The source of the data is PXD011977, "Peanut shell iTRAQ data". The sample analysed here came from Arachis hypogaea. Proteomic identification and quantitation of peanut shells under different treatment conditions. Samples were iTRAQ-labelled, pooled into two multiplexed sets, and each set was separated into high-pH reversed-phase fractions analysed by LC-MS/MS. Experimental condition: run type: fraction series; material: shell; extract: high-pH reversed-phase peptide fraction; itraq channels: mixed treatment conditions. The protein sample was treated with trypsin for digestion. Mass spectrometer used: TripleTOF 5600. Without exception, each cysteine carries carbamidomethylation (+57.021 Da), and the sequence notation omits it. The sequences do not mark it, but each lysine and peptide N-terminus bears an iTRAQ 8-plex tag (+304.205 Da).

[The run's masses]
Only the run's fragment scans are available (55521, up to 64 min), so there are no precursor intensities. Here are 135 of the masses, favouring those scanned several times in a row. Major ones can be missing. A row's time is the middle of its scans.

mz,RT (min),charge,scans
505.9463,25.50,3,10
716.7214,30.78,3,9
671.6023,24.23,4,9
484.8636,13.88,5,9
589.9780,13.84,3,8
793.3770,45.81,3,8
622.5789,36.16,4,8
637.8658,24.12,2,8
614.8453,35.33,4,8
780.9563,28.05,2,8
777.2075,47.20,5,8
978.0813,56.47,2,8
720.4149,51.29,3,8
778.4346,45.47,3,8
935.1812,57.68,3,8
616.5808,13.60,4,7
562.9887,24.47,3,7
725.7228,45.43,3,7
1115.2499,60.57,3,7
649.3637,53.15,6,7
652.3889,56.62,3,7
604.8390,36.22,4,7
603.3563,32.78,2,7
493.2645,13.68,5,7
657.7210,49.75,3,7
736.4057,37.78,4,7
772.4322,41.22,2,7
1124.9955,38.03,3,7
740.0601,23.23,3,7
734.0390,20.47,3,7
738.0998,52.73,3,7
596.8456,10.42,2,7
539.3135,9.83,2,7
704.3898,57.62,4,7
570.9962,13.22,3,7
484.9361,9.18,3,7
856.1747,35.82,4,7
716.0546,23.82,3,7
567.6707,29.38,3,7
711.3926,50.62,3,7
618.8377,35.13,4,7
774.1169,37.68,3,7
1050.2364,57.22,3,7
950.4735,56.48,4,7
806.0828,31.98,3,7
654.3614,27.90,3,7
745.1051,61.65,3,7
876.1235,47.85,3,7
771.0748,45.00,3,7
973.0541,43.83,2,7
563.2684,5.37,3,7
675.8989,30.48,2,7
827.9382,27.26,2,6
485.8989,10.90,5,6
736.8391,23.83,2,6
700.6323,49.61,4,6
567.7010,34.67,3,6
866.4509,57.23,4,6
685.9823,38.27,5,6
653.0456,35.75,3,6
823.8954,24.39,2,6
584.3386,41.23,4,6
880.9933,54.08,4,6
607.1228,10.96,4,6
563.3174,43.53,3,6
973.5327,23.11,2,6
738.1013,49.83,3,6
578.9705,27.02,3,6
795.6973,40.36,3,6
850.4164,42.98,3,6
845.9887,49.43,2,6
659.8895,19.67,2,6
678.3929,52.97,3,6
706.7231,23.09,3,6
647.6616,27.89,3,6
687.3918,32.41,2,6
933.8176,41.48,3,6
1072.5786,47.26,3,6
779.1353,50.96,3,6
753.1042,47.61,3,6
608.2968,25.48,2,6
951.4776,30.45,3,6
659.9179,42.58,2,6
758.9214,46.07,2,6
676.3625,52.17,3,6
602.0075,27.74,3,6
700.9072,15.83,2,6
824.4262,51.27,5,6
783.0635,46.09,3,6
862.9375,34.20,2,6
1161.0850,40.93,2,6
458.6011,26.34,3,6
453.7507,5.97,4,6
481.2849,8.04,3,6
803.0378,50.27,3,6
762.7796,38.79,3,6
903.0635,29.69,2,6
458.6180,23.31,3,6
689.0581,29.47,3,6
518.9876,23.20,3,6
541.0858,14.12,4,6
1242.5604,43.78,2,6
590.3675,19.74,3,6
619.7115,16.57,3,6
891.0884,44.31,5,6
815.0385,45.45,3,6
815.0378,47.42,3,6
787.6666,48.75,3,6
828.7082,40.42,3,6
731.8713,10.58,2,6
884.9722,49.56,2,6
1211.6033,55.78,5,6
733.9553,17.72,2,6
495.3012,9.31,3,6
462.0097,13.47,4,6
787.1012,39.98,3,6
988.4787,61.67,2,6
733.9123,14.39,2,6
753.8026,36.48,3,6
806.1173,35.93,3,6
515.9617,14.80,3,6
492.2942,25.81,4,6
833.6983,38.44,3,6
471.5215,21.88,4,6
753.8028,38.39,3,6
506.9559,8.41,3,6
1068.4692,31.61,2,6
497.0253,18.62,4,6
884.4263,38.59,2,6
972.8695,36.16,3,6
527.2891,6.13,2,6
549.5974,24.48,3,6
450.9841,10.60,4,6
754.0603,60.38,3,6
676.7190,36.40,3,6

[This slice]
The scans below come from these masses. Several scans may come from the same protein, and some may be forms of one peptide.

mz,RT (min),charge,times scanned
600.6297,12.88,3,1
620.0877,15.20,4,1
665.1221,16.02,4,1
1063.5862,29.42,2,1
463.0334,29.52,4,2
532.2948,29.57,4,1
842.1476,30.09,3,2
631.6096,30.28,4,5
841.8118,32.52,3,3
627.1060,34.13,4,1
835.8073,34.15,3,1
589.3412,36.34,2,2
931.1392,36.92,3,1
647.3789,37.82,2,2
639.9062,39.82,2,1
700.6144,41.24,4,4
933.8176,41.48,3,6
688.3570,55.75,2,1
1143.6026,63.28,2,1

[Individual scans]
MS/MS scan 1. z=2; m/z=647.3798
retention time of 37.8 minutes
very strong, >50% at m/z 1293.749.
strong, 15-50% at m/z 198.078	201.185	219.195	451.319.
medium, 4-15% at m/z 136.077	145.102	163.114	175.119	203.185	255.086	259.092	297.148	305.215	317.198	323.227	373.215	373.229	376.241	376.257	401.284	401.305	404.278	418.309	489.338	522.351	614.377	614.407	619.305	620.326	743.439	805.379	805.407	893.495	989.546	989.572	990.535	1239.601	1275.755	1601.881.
Fragment ions:
175.119 y(1)
305.215 tag ion
401.284 y(3)
1293.749 prec
Match: GTLMADLLR, fairly high, 90%

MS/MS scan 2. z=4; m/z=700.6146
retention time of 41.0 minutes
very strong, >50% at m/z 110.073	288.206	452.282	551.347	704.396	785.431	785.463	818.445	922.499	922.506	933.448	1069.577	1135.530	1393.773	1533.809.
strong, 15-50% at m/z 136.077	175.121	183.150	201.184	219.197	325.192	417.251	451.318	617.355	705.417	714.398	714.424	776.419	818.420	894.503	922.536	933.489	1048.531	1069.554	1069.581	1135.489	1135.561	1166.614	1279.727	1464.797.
Fragment ions:
110.073 immonium H
136.077 immonium Y
175.121 y(1)
288.206 y(2)
417.251 y(3)
452.282 b(1)
551.347 b(2)
617.355 y(5)
704.396 y(6)
714.424 b(3)
776.419 b(11)(2+)
785.463 b(4)
818.445 y(7)
922.506 b(5)
933.448 y(8)
1048.531 b(16)(2+)
1069.577 b(6)
1135.530 y(10)
1135.561 b(18)(2+)
1166.614 b(7)
1279.727 b(8)
1393.773 b(9)
1464.797 b(10)
1533.809 b(11)-18
Match: FVYAHFPINASISN[+0.9840]N[+0.9840]NSSIEIR, medium, 75% or FVYAHFPINASISN[+0.9840]NN[+0.9840]SSIEIR, very low, 10% or FVYAHFPINASISNN[+0.9840]N[+0.9840]SSIEIR, very low, 10%

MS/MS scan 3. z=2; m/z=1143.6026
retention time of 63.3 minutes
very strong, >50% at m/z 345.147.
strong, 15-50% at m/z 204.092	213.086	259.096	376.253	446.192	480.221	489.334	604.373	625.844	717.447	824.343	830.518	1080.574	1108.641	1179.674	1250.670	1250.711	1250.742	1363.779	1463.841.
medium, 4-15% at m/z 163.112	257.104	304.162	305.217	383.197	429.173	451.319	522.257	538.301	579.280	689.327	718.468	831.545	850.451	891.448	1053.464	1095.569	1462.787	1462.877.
Fragment ions:
305.217 tag ion
345.147 y(3)
376.253 b(1)
429.173 y(4)-17
446.192 y(4)
489.334 b(2)
604.373 b(3)
717.447 b(4)
824.343 y(8)
830.518 b(5)
1108.641 b(7)
1179.674 b(8)
1250.711 b(9)
1363.779 b(10)
1462.877 b(11)
Match: AIDLLYDAALVSSGFTPDN, high, 99%

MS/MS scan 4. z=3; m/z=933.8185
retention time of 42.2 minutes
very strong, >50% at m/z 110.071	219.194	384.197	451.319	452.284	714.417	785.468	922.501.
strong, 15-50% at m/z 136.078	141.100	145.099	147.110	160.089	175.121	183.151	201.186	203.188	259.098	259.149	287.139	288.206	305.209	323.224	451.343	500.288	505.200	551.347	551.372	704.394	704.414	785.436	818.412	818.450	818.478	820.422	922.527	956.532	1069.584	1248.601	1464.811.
Fragment ions:
110.071 immonium H
136.078 immonium Y
175.121 y(1)
288.206 y(2)
452.284 b(1)
551.347 b(2)
704.394 y(6)
714.417 b(3)
785.436 b(4)
818.450 y(7)
922.501 b(5)
1069.584 b(6)
1248.601 y(11)
1464.811 b(10)
Match: FVYAHFPINASISN[+0.9840]N[+0.9840]NSSIEIR, very low, 25% or FVYAHFPINASISNN[+0.9840]N[+0.9840]SSIEIR, very low, 20% or FVYAHFPINASISNN[+0.9840]NSSIEIR isolated at M+1, very low, 20% or FVYAHFPINASISN[+0.9840]NN[+0.9840]SSIEIR, very low, 20% or something else, very low, 15%

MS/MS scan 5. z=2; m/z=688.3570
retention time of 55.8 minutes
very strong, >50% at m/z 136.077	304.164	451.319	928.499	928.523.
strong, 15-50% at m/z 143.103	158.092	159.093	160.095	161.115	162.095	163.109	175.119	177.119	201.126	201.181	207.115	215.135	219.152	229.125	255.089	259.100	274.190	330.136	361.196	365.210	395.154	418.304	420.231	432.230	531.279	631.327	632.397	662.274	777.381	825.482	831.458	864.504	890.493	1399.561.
Fragment ions: none
Match: none found

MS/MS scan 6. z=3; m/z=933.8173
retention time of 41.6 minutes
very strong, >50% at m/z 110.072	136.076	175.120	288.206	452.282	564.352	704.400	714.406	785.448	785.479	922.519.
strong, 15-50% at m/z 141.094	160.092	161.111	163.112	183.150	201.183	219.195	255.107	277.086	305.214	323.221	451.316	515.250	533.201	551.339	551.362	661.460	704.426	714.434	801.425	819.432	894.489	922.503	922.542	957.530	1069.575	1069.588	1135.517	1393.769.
Fragment ions:
110.072 immonium H
136.076 immonium Y
175.120 y(1)
288.206 y(2)
305.214 tag ion
452.282 b(1)
551.339 b(2)
704.400 y(6)
714.406 b(3)
785.448 b(4)
801.425 y(7)-18
819.432 y(7)
922.503 b(5)
1069.575 b(6)
1135.517 y(10)
1393.769 b(9)
Match: FVYAHFPINASISNN[+0.9840]N[+0.9840]SSIEIR, fairly high, 90% or FVYAHFPINASISN[+0.9840]NN[+0.9840]SSIEIR, very low, 5%

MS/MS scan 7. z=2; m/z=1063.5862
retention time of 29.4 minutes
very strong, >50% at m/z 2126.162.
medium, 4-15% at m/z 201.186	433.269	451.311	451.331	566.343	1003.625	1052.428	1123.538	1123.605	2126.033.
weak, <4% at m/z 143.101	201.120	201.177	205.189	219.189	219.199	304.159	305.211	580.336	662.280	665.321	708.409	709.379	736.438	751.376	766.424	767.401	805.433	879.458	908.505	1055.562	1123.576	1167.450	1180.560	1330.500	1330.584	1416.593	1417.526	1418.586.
Fragment ions:
305.211 tag ion
433.269 b(1)
451.311 y(1)
566.343 y(2)
580.336 b(2)
736.438 y(4)
1003.625 y(7)
1123.576 b(7)
1180.560 b(8)
Match: QFGEIEDGPLGIDK, high, 98%

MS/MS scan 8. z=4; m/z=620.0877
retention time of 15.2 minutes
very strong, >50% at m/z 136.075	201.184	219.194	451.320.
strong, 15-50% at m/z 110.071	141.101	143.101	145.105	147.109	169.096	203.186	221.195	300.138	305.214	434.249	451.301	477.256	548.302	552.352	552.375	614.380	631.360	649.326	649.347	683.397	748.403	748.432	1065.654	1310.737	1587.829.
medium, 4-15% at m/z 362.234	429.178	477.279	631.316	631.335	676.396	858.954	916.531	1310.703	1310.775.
Fragment ions:
136.075 immonium Y
305.214 tag ion
434.249 b(1)
451.320 y(1)
614.380 y(2)
858.954 b(9)(2+)
1310.737 b(6)
1587.829 b(8)
Match: EVTKEDYNEFYK, high, 99%

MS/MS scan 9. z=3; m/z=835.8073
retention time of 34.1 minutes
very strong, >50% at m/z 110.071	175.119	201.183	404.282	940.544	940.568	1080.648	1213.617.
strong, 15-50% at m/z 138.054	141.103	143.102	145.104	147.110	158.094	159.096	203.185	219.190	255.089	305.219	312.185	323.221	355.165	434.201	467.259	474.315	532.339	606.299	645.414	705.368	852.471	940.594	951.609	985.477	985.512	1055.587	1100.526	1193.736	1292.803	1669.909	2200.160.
Fragment ions:
158.094 y(1)-17
175.119 y(1)
404.282 b(1)
951.609 b(3)
1080.648 b(4)
1100.526 y(10)
1193.736 b(5)
Match: VKDELIVDGN[-17.0265]DIELVSR, very low, 30% or VKDELVIDGN[-17.0265]DIELVSR, very low, 5% or something else, medium, 65%

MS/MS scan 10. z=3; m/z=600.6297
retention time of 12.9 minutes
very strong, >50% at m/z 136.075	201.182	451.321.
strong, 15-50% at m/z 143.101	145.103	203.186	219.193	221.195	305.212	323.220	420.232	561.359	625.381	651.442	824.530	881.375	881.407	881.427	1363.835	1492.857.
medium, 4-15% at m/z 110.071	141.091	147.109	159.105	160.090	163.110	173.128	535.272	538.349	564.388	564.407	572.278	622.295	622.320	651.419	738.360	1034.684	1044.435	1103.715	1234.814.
Fragment ions:
136.075 immonium Y
305.212 tag ion
420.232 b(1)
451.321 y(1)
535.272 b(2)
538.349 y(2)
622.295 b(3)
625.381 y(3)
881.407 b(6)
Match: DN[+0.9840]SMAGYMSSK, high, 99%

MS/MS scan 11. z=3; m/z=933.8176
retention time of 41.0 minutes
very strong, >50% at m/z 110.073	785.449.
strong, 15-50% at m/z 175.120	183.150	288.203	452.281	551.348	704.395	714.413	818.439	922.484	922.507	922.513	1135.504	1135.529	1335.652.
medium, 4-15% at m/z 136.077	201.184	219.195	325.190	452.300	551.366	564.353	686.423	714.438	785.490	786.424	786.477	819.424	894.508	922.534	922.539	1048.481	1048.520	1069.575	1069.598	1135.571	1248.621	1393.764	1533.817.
The same precursor as scan 6. Shared peaks include that scan's b(5), b(6), b(9), y(1), y(2), y(6), y(7) and y(10).
Fragment ions:
110.073 immonium H
136.077 immonium Y
175.120 y(1)
288.203 y(2)
325.190 int. PIN
452.281 b(1)
551.348 b(2)
686.423 a(3)
704.395 y(6)
714.413 b(3)
785.449 b(4)
819.424 y(7)
922.507 b(5)
1048.481 y(9)
1048.520 b(16)(2+)
1069.575 b(6)
1135.529 y(10)
1135.571 b(18)(2+)
1248.621 y(11)
1335.652 y(12)
1393.764 b(9)
1533.817 b(11)-18
Match: FVYAHFPINASISNN[+0.9840]N[+0.9840]SSIEIR, low, 55% or FVYAHFPINASISN[+0.9840]N[+0.9840]NSSIEIR, very low, 25% or FVYAHFPINASISN[+0.9840]NN[+0.9840]SSIEIR, very low, 20%

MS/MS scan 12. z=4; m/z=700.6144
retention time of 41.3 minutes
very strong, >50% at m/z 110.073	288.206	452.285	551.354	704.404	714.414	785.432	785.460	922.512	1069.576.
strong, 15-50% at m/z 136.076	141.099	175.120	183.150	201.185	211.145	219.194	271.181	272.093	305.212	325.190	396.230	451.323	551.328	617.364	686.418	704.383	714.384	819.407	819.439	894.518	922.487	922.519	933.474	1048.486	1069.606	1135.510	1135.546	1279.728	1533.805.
The same neutral mass as scan 6, at another charge and at about the same time. A modification may sit on another residue here, which would move the fragments between the two sites. Shared peaks include that scan's b(3), b(4), b(5), b(6), y(1), y(2), y(6) and y(10).
Fragment ions:
110.073 immonium H
136.076 immonium Y
175.120 y(1)
183.150 int. PI-28
211.145 int. PI
271.181 y(2)-17
288.206 y(2)
305.212 tag ion
325.190 int. PIN
452.285 b(1)
551.354 b(2)
617.364 y(5)
686.418 a(3)
704.404 y(6)
714.414 b(3)
785.460 b(4)
819.407 y(7)
894.518 a(5)
922.512 b(5)
933.474 y(8)
1048.486 y(9)
1069.576 b(6)
1135.510 y(10)
1135.546 b(18)(2+)
1279.728 b(8)
1533.805 b(11)-18
Match: FVYAHFPINASISN[+0.9840]NN[+0.9840]SSIEIR, medium, 70% or FVYAHFPINASISN[+0.9840]N[+0.9840]NSSIEIR, very low, 20% or FVYAHFPINASISNN[+0.9840]N[+0.9840]SSIEIR, very low, 5%

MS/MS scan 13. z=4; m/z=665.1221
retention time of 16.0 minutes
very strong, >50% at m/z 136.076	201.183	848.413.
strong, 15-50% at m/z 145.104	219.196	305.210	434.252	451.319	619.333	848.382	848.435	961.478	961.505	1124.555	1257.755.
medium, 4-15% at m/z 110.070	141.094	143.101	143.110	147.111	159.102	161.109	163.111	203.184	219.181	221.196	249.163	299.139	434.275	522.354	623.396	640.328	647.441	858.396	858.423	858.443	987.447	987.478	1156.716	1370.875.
Fragment ions:
136.076 immonium Y
305.210 tag ion
434.252 b(1)
451.319 y(1)
619.333 b(3)
848.413 b(5)
961.478 b(6)
1124.555 b(7)
1156.716 y(5)
1257.755 y(6)
Match: EGQNDIYYITGESKK, high, 99%

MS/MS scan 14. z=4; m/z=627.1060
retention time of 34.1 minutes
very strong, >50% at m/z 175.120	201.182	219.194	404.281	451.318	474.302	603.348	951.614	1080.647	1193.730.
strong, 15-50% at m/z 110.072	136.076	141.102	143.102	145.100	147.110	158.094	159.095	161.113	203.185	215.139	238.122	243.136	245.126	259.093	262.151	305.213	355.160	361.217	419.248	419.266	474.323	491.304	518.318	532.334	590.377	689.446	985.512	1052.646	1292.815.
Fragment ions:
158.094 y(1)-17
175.120 y(1)
215.139 int. EL-28
243.136 int. EL
245.126 y(2)-17
262.151 y(2)
305.213 tag ion
361.217 y(3)
404.281 b(1)
474.302 y(4)
603.348 y(5)
951.614 b(3)
985.512 y(9)
1080.647 b(4)
1193.730 b(5)
Match: VKDELIVDGN[-17.0265]DIELVSR, medium, 70% or something else, very low, 30%

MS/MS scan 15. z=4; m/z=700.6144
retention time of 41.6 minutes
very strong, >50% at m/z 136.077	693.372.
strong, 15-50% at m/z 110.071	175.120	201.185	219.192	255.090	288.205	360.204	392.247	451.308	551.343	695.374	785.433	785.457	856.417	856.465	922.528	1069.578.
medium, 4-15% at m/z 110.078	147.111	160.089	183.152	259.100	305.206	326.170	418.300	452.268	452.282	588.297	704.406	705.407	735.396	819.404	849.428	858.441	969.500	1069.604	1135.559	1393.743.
Fragment ions:
110.071 immonium H
136.077 immonium Y
175.120 y(1)
288.205 y(2)
326.170 int. PIN[+0.9840]
452.282 b(1)
551.343 b(2)
704.406 y(6)
785.457 b(4)
1069.578 b(6)
1135.559 b(18)(2+)
Match: FVYAHFPIN[+0.9840]ASISNNN[+0.9840]SSIEIR, very low, 20% or FVYAHFPINASISNN[+0.9840]N[+0.9840]SSIEIR, very low, 15% or FVYAHFPINASISN[+0.9840]NN[+0.9840]SSIEIR, very low, 15% or FVYAHFPIN[+0.9840]ASISN[+0.9840]NNSSIEIR, very low, 10% or something else, low, 40%

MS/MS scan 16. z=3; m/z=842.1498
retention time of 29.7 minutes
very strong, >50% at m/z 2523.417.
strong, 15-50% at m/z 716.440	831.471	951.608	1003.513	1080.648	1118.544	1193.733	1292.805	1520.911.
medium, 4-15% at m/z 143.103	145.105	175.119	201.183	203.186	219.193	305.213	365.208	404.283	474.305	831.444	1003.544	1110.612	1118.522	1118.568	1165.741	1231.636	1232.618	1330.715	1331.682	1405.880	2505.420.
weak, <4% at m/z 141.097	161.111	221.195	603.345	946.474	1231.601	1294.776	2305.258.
Fragment ions:
175.119 y(1)
305.213 tag ion
404.283 b(1)
474.305 y(4)
603.345 y(5)
716.440 y(6)
831.444 y(7)
946.474 y(8)
951.608 b(3)
1003.513 y(9)
1080.648 b(4)
1118.522 y(10)
1165.741 a(5)
1193.733 b(5)
1405.880 b(7)
1520.911 b(8)
2523.417 prec
Match: VKDELIVDGN[+0.9840]DIELVSR isolated at M+1, medium, 75% or VKDELVLDGNDIELVSR isolated at M+2, very low, 15%

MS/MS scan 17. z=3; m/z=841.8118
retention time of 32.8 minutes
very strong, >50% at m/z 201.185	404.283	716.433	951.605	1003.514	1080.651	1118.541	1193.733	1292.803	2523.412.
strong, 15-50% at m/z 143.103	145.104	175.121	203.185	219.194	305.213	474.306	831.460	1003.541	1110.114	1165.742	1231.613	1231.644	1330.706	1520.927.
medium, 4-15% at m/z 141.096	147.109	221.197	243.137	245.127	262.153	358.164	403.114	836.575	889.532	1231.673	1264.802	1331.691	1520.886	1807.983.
Fragment ions:
175.121 y(1)
243.137 int. EL
245.127 y(2)-17
262.153 y(2)
305.213 tag ion
358.164 int. DEL
403.114 int. DGN[+0.9840]D
404.283 b(1)
474.306 y(4)
716.433 y(6)
831.460 y(7)
836.575 b(2)
951.605 b(3)
1003.514 y(9)
1080.651 b(4)
1118.541 y(10)
1165.742 a(5)
1193.733 b(5)
1330.706 y(12)
1520.927 b(8)
1807.983 b(11)
2523.412 prec
Match: VKDELIVDGN[+0.9840]DIELVSR, fairly high, 85% or VKDELVIDGN[+0.9840]DIELVSR, very low, 10%

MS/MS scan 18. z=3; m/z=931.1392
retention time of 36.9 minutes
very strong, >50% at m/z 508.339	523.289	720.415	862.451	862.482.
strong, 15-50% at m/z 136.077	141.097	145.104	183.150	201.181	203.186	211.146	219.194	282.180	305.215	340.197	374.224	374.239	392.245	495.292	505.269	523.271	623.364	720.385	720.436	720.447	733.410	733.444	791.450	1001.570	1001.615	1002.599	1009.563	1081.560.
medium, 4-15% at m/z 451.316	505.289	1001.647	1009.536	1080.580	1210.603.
Fragment ions:
136.077 immonium Y
282.180 int. PIA
392.245 b(1)
451.316 y(1)
495.292 a(2)
505.269 b(2)-18
508.339 y(2)
523.289 b(2)
623.364 y(3)
720.415 y(4)
733.410 b(4)
791.450 y(5)
862.451 b(5)
1009.536 b(6)
1080.580 b(7)
Match: SMPIEFAEDSTYDPIAPDGK, high, 99%

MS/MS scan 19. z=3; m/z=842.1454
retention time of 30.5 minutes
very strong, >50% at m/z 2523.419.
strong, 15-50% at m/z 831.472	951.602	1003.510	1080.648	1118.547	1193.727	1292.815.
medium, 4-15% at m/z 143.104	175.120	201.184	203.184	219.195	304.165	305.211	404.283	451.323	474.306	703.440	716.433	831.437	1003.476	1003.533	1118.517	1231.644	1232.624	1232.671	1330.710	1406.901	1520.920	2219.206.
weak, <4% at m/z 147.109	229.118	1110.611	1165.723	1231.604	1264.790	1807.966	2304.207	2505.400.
Fragment ions:
175.120 y(1)
229.118 int. DI
404.283 b(1)
474.306 y(4)
703.440 b(7)(2+)
716.433 y(6)
831.472 y(7)
951.602 b(3)
1003.510 y(9)
1080.648 b(4)
1118.547 y(10)
1193.727 b(5)
1330.710 y(12)
1520.920 b(8)
1807.966 b(11)
2523.419 prec
Match: VKDELIVDGN[+0.9840]DIELVSR isolated at M+1, fairly high, 90%

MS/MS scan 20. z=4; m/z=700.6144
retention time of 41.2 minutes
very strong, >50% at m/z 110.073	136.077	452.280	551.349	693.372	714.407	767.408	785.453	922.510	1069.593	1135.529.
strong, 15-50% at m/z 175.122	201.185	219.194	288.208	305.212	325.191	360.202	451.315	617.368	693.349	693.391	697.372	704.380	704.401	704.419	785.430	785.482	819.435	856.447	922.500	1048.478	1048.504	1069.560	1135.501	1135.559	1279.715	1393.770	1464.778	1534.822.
Same neutral mass as scan 6, in a different charge state and at about the same time. Recurring here: scan 6's b(4), b(5), b(6), b(9), y(2), y(6), y(7) and y(10).
Fragment ions:
110.073 immonium H
136.077 immonium Y
288.208 y(2)
305.212 tag ion
452.280 b(1)
551.349 b(2)
617.368 y(5)
697.372 b(9)(2+)
704.401 y(6)
714.407 b(3)
767.408 b(11)-18(2+)
785.453 b(4)
819.435 y(7)
922.510 b(5)
1048.478 y(9)
1048.504 b(16)(2+)
1069.593 b(6)
1135.529 y(10)
1135.559 b(18)(2+)
1279.715 b(8)
1393.770 b(9)
1464.778 b(10)
1534.822 b(11)-17
Match: FVYAHFPINASISNN[+0.9840]N[+0.9840]SSIEIR, medium, 80% or FVYAHFPINASISN[+0.9840]NN[+0.9840]SSIEIR, very low, 15%

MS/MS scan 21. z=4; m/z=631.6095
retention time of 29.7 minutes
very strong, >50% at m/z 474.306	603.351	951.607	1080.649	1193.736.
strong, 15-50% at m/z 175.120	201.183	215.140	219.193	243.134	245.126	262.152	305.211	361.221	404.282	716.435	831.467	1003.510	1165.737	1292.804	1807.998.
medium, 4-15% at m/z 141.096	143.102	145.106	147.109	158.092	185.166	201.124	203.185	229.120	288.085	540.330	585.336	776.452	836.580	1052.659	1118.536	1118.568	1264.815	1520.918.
Same neutral mass as scan 17, at another charge, but 3 min earlier. The peaks in common include scan 17's b(11), y(1), y(2), y(4), y(6), y(7), y(9) and y(10).
Fragment ions:
158.092 y(1)-17
175.120 y(1)
201.124 int. DI-28
215.140 int. EL-28
229.120 int. DI
243.134 int. EL
245.126 y(2)-17
262.152 y(2)
288.085 int. DGN[+0.9840]
305.211 tag ion
361.221 y(3)
404.282 b(1)
474.306 y(4)
585.336 y(5)-18
603.351 y(5)
716.435 y(6)
831.467 y(7)
836.580 b(2)
951.607 b(3)
1003.510 y(9)
1052.659 a(4)
1080.649 b(4)
1118.536 y(10)
1165.737 a(5)
1193.736 b(5)
1520.918 b(8)
1807.998 b(11)
Match: VKDELIVDGN[+0.9840]DIELVSR, fairly high, 95%

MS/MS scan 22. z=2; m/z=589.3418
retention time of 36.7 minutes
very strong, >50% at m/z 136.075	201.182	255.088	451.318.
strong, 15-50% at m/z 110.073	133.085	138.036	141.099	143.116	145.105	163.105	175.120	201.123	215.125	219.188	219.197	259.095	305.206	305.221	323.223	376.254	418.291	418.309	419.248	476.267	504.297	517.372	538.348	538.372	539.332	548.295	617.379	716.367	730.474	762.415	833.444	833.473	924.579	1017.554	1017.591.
Fragment ions: none
Match: unassigned

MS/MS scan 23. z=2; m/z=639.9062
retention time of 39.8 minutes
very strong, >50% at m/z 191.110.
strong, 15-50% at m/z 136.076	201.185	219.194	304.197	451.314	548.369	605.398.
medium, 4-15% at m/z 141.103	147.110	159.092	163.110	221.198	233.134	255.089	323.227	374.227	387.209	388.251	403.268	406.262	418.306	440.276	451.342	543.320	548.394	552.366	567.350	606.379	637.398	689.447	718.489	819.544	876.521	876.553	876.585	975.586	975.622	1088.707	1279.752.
Fragment ions:
406.262 b(1)
451.314 y(1)
548.369 y(2)
605.398 y(3)
718.489 y(4)
Match: TGPIGPK isolated at M+1, fairly high, 85% or VNVGGPK, very low, 10%

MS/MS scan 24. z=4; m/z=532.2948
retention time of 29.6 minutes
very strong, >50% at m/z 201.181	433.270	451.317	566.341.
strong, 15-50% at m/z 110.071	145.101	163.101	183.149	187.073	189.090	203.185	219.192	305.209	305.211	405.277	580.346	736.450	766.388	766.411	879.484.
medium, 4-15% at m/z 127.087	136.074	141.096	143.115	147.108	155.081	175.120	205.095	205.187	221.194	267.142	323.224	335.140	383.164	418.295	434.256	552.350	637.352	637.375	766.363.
The same neutral mass as scan 7, in a different charge state and at about the same time. Shared peaks include scan 7's b(1), b(2), y(1), y(2) and y(4).
Fragment ions:
305.211 tag ion
405.277 a(1)
433.270 b(1)
451.317 y(1)
552.350 a(2)
566.341 y(2)
580.346 b(2)
637.352 b(3)
736.450 y(4)
766.411 b(4)
879.484 b(5)
Match: QFGEIEDGPLGIDK, high, 99%

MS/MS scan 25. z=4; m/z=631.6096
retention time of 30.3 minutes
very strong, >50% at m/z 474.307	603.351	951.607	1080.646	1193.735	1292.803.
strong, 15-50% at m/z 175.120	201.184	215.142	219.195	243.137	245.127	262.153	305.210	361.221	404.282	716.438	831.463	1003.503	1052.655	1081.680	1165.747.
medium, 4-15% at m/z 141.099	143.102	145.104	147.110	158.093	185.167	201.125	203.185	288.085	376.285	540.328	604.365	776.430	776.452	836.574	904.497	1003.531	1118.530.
The same precursor as scan 21. Shared peaks include scan 21's y(2), y(3), y(4), y(5), y(6), y(7), y(9) and y(10).
Fragment ions:
158.093 y(1)-17
175.120 y(1)
215.142 int. EL-28
243.137 int. EL
245.127 y(2)-17
262.153 y(2)
288.085 int. DGN[+0.9840]
361.221 y(3)
376.285 a(1)
404.282 b(1)
474.307 y(4)
603.351 y(5)
716.438 y(6)
831.463 y(7)
836.574 b(2)
904.497 b(11)(2+)
951.607 b(3)
1003.503 y(9)
1052.655 a(4)
1080.646 b(4)
1118.530 y(10)
1165.747 a(5)
1193.735 b(5)
Match: VKDELIVDGN[+0.9840]DIELVSR, fairly high, 95%

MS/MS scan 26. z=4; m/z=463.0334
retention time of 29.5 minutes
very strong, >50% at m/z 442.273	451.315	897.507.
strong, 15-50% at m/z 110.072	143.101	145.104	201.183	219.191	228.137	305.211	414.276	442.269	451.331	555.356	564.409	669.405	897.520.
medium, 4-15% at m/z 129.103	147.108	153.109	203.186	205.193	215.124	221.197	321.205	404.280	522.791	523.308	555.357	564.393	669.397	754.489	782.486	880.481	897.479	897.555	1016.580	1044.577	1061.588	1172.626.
Fragment ions:
110.072 immonium H
305.211 tag ion
414.276 a(1)
442.273 b(1)
451.315 y(1)
522.791 b(6)(2+)
555.356 b(2)
564.409 y(2)
669.397 b(3)
754.489 a(4)
782.486 b(4)
880.481 b(5)-17
897.507 b(5)
1016.580 a(6)
1044.577 b(6)
1172.626 b(7)
Match: HLNLDFQLIK, high, 99%

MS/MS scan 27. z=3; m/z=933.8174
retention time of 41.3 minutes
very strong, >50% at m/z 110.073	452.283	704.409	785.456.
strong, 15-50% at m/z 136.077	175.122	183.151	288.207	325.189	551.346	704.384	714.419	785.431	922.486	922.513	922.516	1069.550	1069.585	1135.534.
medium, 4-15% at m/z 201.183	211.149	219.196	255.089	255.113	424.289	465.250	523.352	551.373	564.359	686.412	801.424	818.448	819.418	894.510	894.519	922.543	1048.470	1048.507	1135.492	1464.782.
Same precursor as scan 6 and at about the same time. The peaks in common include that scan's b(4), b(5), b(6), y(1), y(2), y(6), y(7) and y(10).
Fragment ions:
110.073 immonium H
136.077 immonium Y
175.122 y(1)
288.207 y(2)
325.189 int. PIN
424.289 a(1)
452.283 b(1)
523.352 a(2)
551.346 b(2)
686.412 a(3)
704.384 y(6)
714.419 b(3)
785.456 b(4)
801.424 y(7)-18
819.418 y(7)
894.519 a(5)
922.513 b(5)
1048.507 y(9)
1069.585 b(6)
1135.534 y(10)
1464.782 b(10)
Match: FVYAHFPINASISNN[+0.9840]N[+0.9840]SSIEIR, medium, 80% or FVYAHFPINASISN[+0.9840]NN[+0.9840]SSIEIR, very low, 10% or FVYAHFPINASISN[+0.9840]N[+0.9840]NSSIEIR, very low, 5%

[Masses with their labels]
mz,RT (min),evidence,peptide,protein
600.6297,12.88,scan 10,DN[+0.9840]SMAGYMSSK,Histidine kinase/HSP90-like ATPase domain-containing protein (A0A445AND8)
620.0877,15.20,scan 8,EVTKEDYNEFYK,Uncharacterized protein (A0A444YFP3)
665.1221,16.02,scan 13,EGQNDIYYITGESKK,Histidine kinase/HSP90-like ATPase domain-containing protein (A0A445AND8)
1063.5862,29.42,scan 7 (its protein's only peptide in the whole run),QFGEIEDGPLGIDK,RRM domain-containing protein (A0A445C4D6) (rests on one peptide)
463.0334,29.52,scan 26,HLNLDFQLIK,Large ribosomal subunit protein uL6 alpha-beta domain-containing protein (A0A444YAE6)
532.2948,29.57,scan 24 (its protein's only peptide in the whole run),QFGEIEDGPLGIDK,RRM domain-containing protein (A0A445C4D6) (rests on one peptide)
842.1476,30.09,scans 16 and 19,VKDELIVDGN[+0.9840]DIELVSR isolated at M+1,Large ribosomal subunit protein uL6 alpha-beta domain-containing protein (A0A444YAE6)
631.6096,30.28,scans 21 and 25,VKDELIVDGN[+0.9840]DIELVSR,Large ribosomal subunit protein uL6 alpha-beta domain-containing protein (A0A444YAE6)
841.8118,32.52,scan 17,VKDELIVDGN[+0.9840]DIELVSR,Large ribosomal subunit protein uL6 alpha-beta domain-containing protein (A0A444YAE6)
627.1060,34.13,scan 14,VKDELIVDGN[-17.0265]DIELVSR (uncertain),"Large ribosomal subunit protein uL6 alpha-beta domain-containing protein (A0A444YAE6), if the peptide is right"
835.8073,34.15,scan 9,VKDELIVDGN[-17.0265]DIELVSR (only a guess),"Large ribosomal subunit protein uL6 alpha-beta domain-containing protein (A0A444YAE6), if the peptide is right"
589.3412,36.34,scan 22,no label,-
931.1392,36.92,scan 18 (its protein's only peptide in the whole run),SMPIEFAEDSTYDPIAPDGK,SGNH hydrolase-type esterase domain-containing protein (A0A444ZPA9) (rests on one peptide)
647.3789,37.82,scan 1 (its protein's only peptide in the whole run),GTLMADLLR,Protein arginine methyltransferase NDUFAF7 (A0A445E2Y8) (rests on one peptide)
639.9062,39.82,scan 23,TGPIGPK isolated at M+1,-
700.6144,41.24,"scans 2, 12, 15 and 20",FVYAHFPINASISNN[+0.9840]N[+0.9840]SSIEIR (site uncertain),a variant or close relative of Large ribosomal subunit protein uL6 alpha-beta domain-containing protein (A0A444YAE6)
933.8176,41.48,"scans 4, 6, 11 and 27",FVYAHFPINASISNN[+0.9840]N[+0.9840]SSIEIR (site uncertain),a variant or close relative of Large ribosomal subunit protein uL6 alpha-beta domain-containing protein (A0A444YAE6)
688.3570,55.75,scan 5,no label,-
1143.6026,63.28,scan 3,AIDLLYDAALVSSGFTPDN,Uncharacterized protein (A0A444YFP3)

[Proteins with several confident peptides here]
- Scans 2, 4, 6, 11, 12, 17, 19, 20, 21, 25, 26 and 27: 3 peptides of Large ribosomal subunit protein uL6 alpha-beta domain-containing protein (Ahy_A07g032993, A0A444YAE6) or of its close relatives. Scans 9, 14, 15 and 16 may belong here too.
- Scans 3 and 8: 2 peptides of Uncharacterized protein (Ahy_B07g088881, A0A444YFP3). These scans cover residues 356-367 and 717-735 of its 789 residues.
- Scans 10 and 13: 2 peptides of Histidine kinase/HSP90-like ATPase domain-containing protein (Ahy_B01g052015, A0A445AND8). These scans cover residues 457-471 and 592-602 of its 699 residues.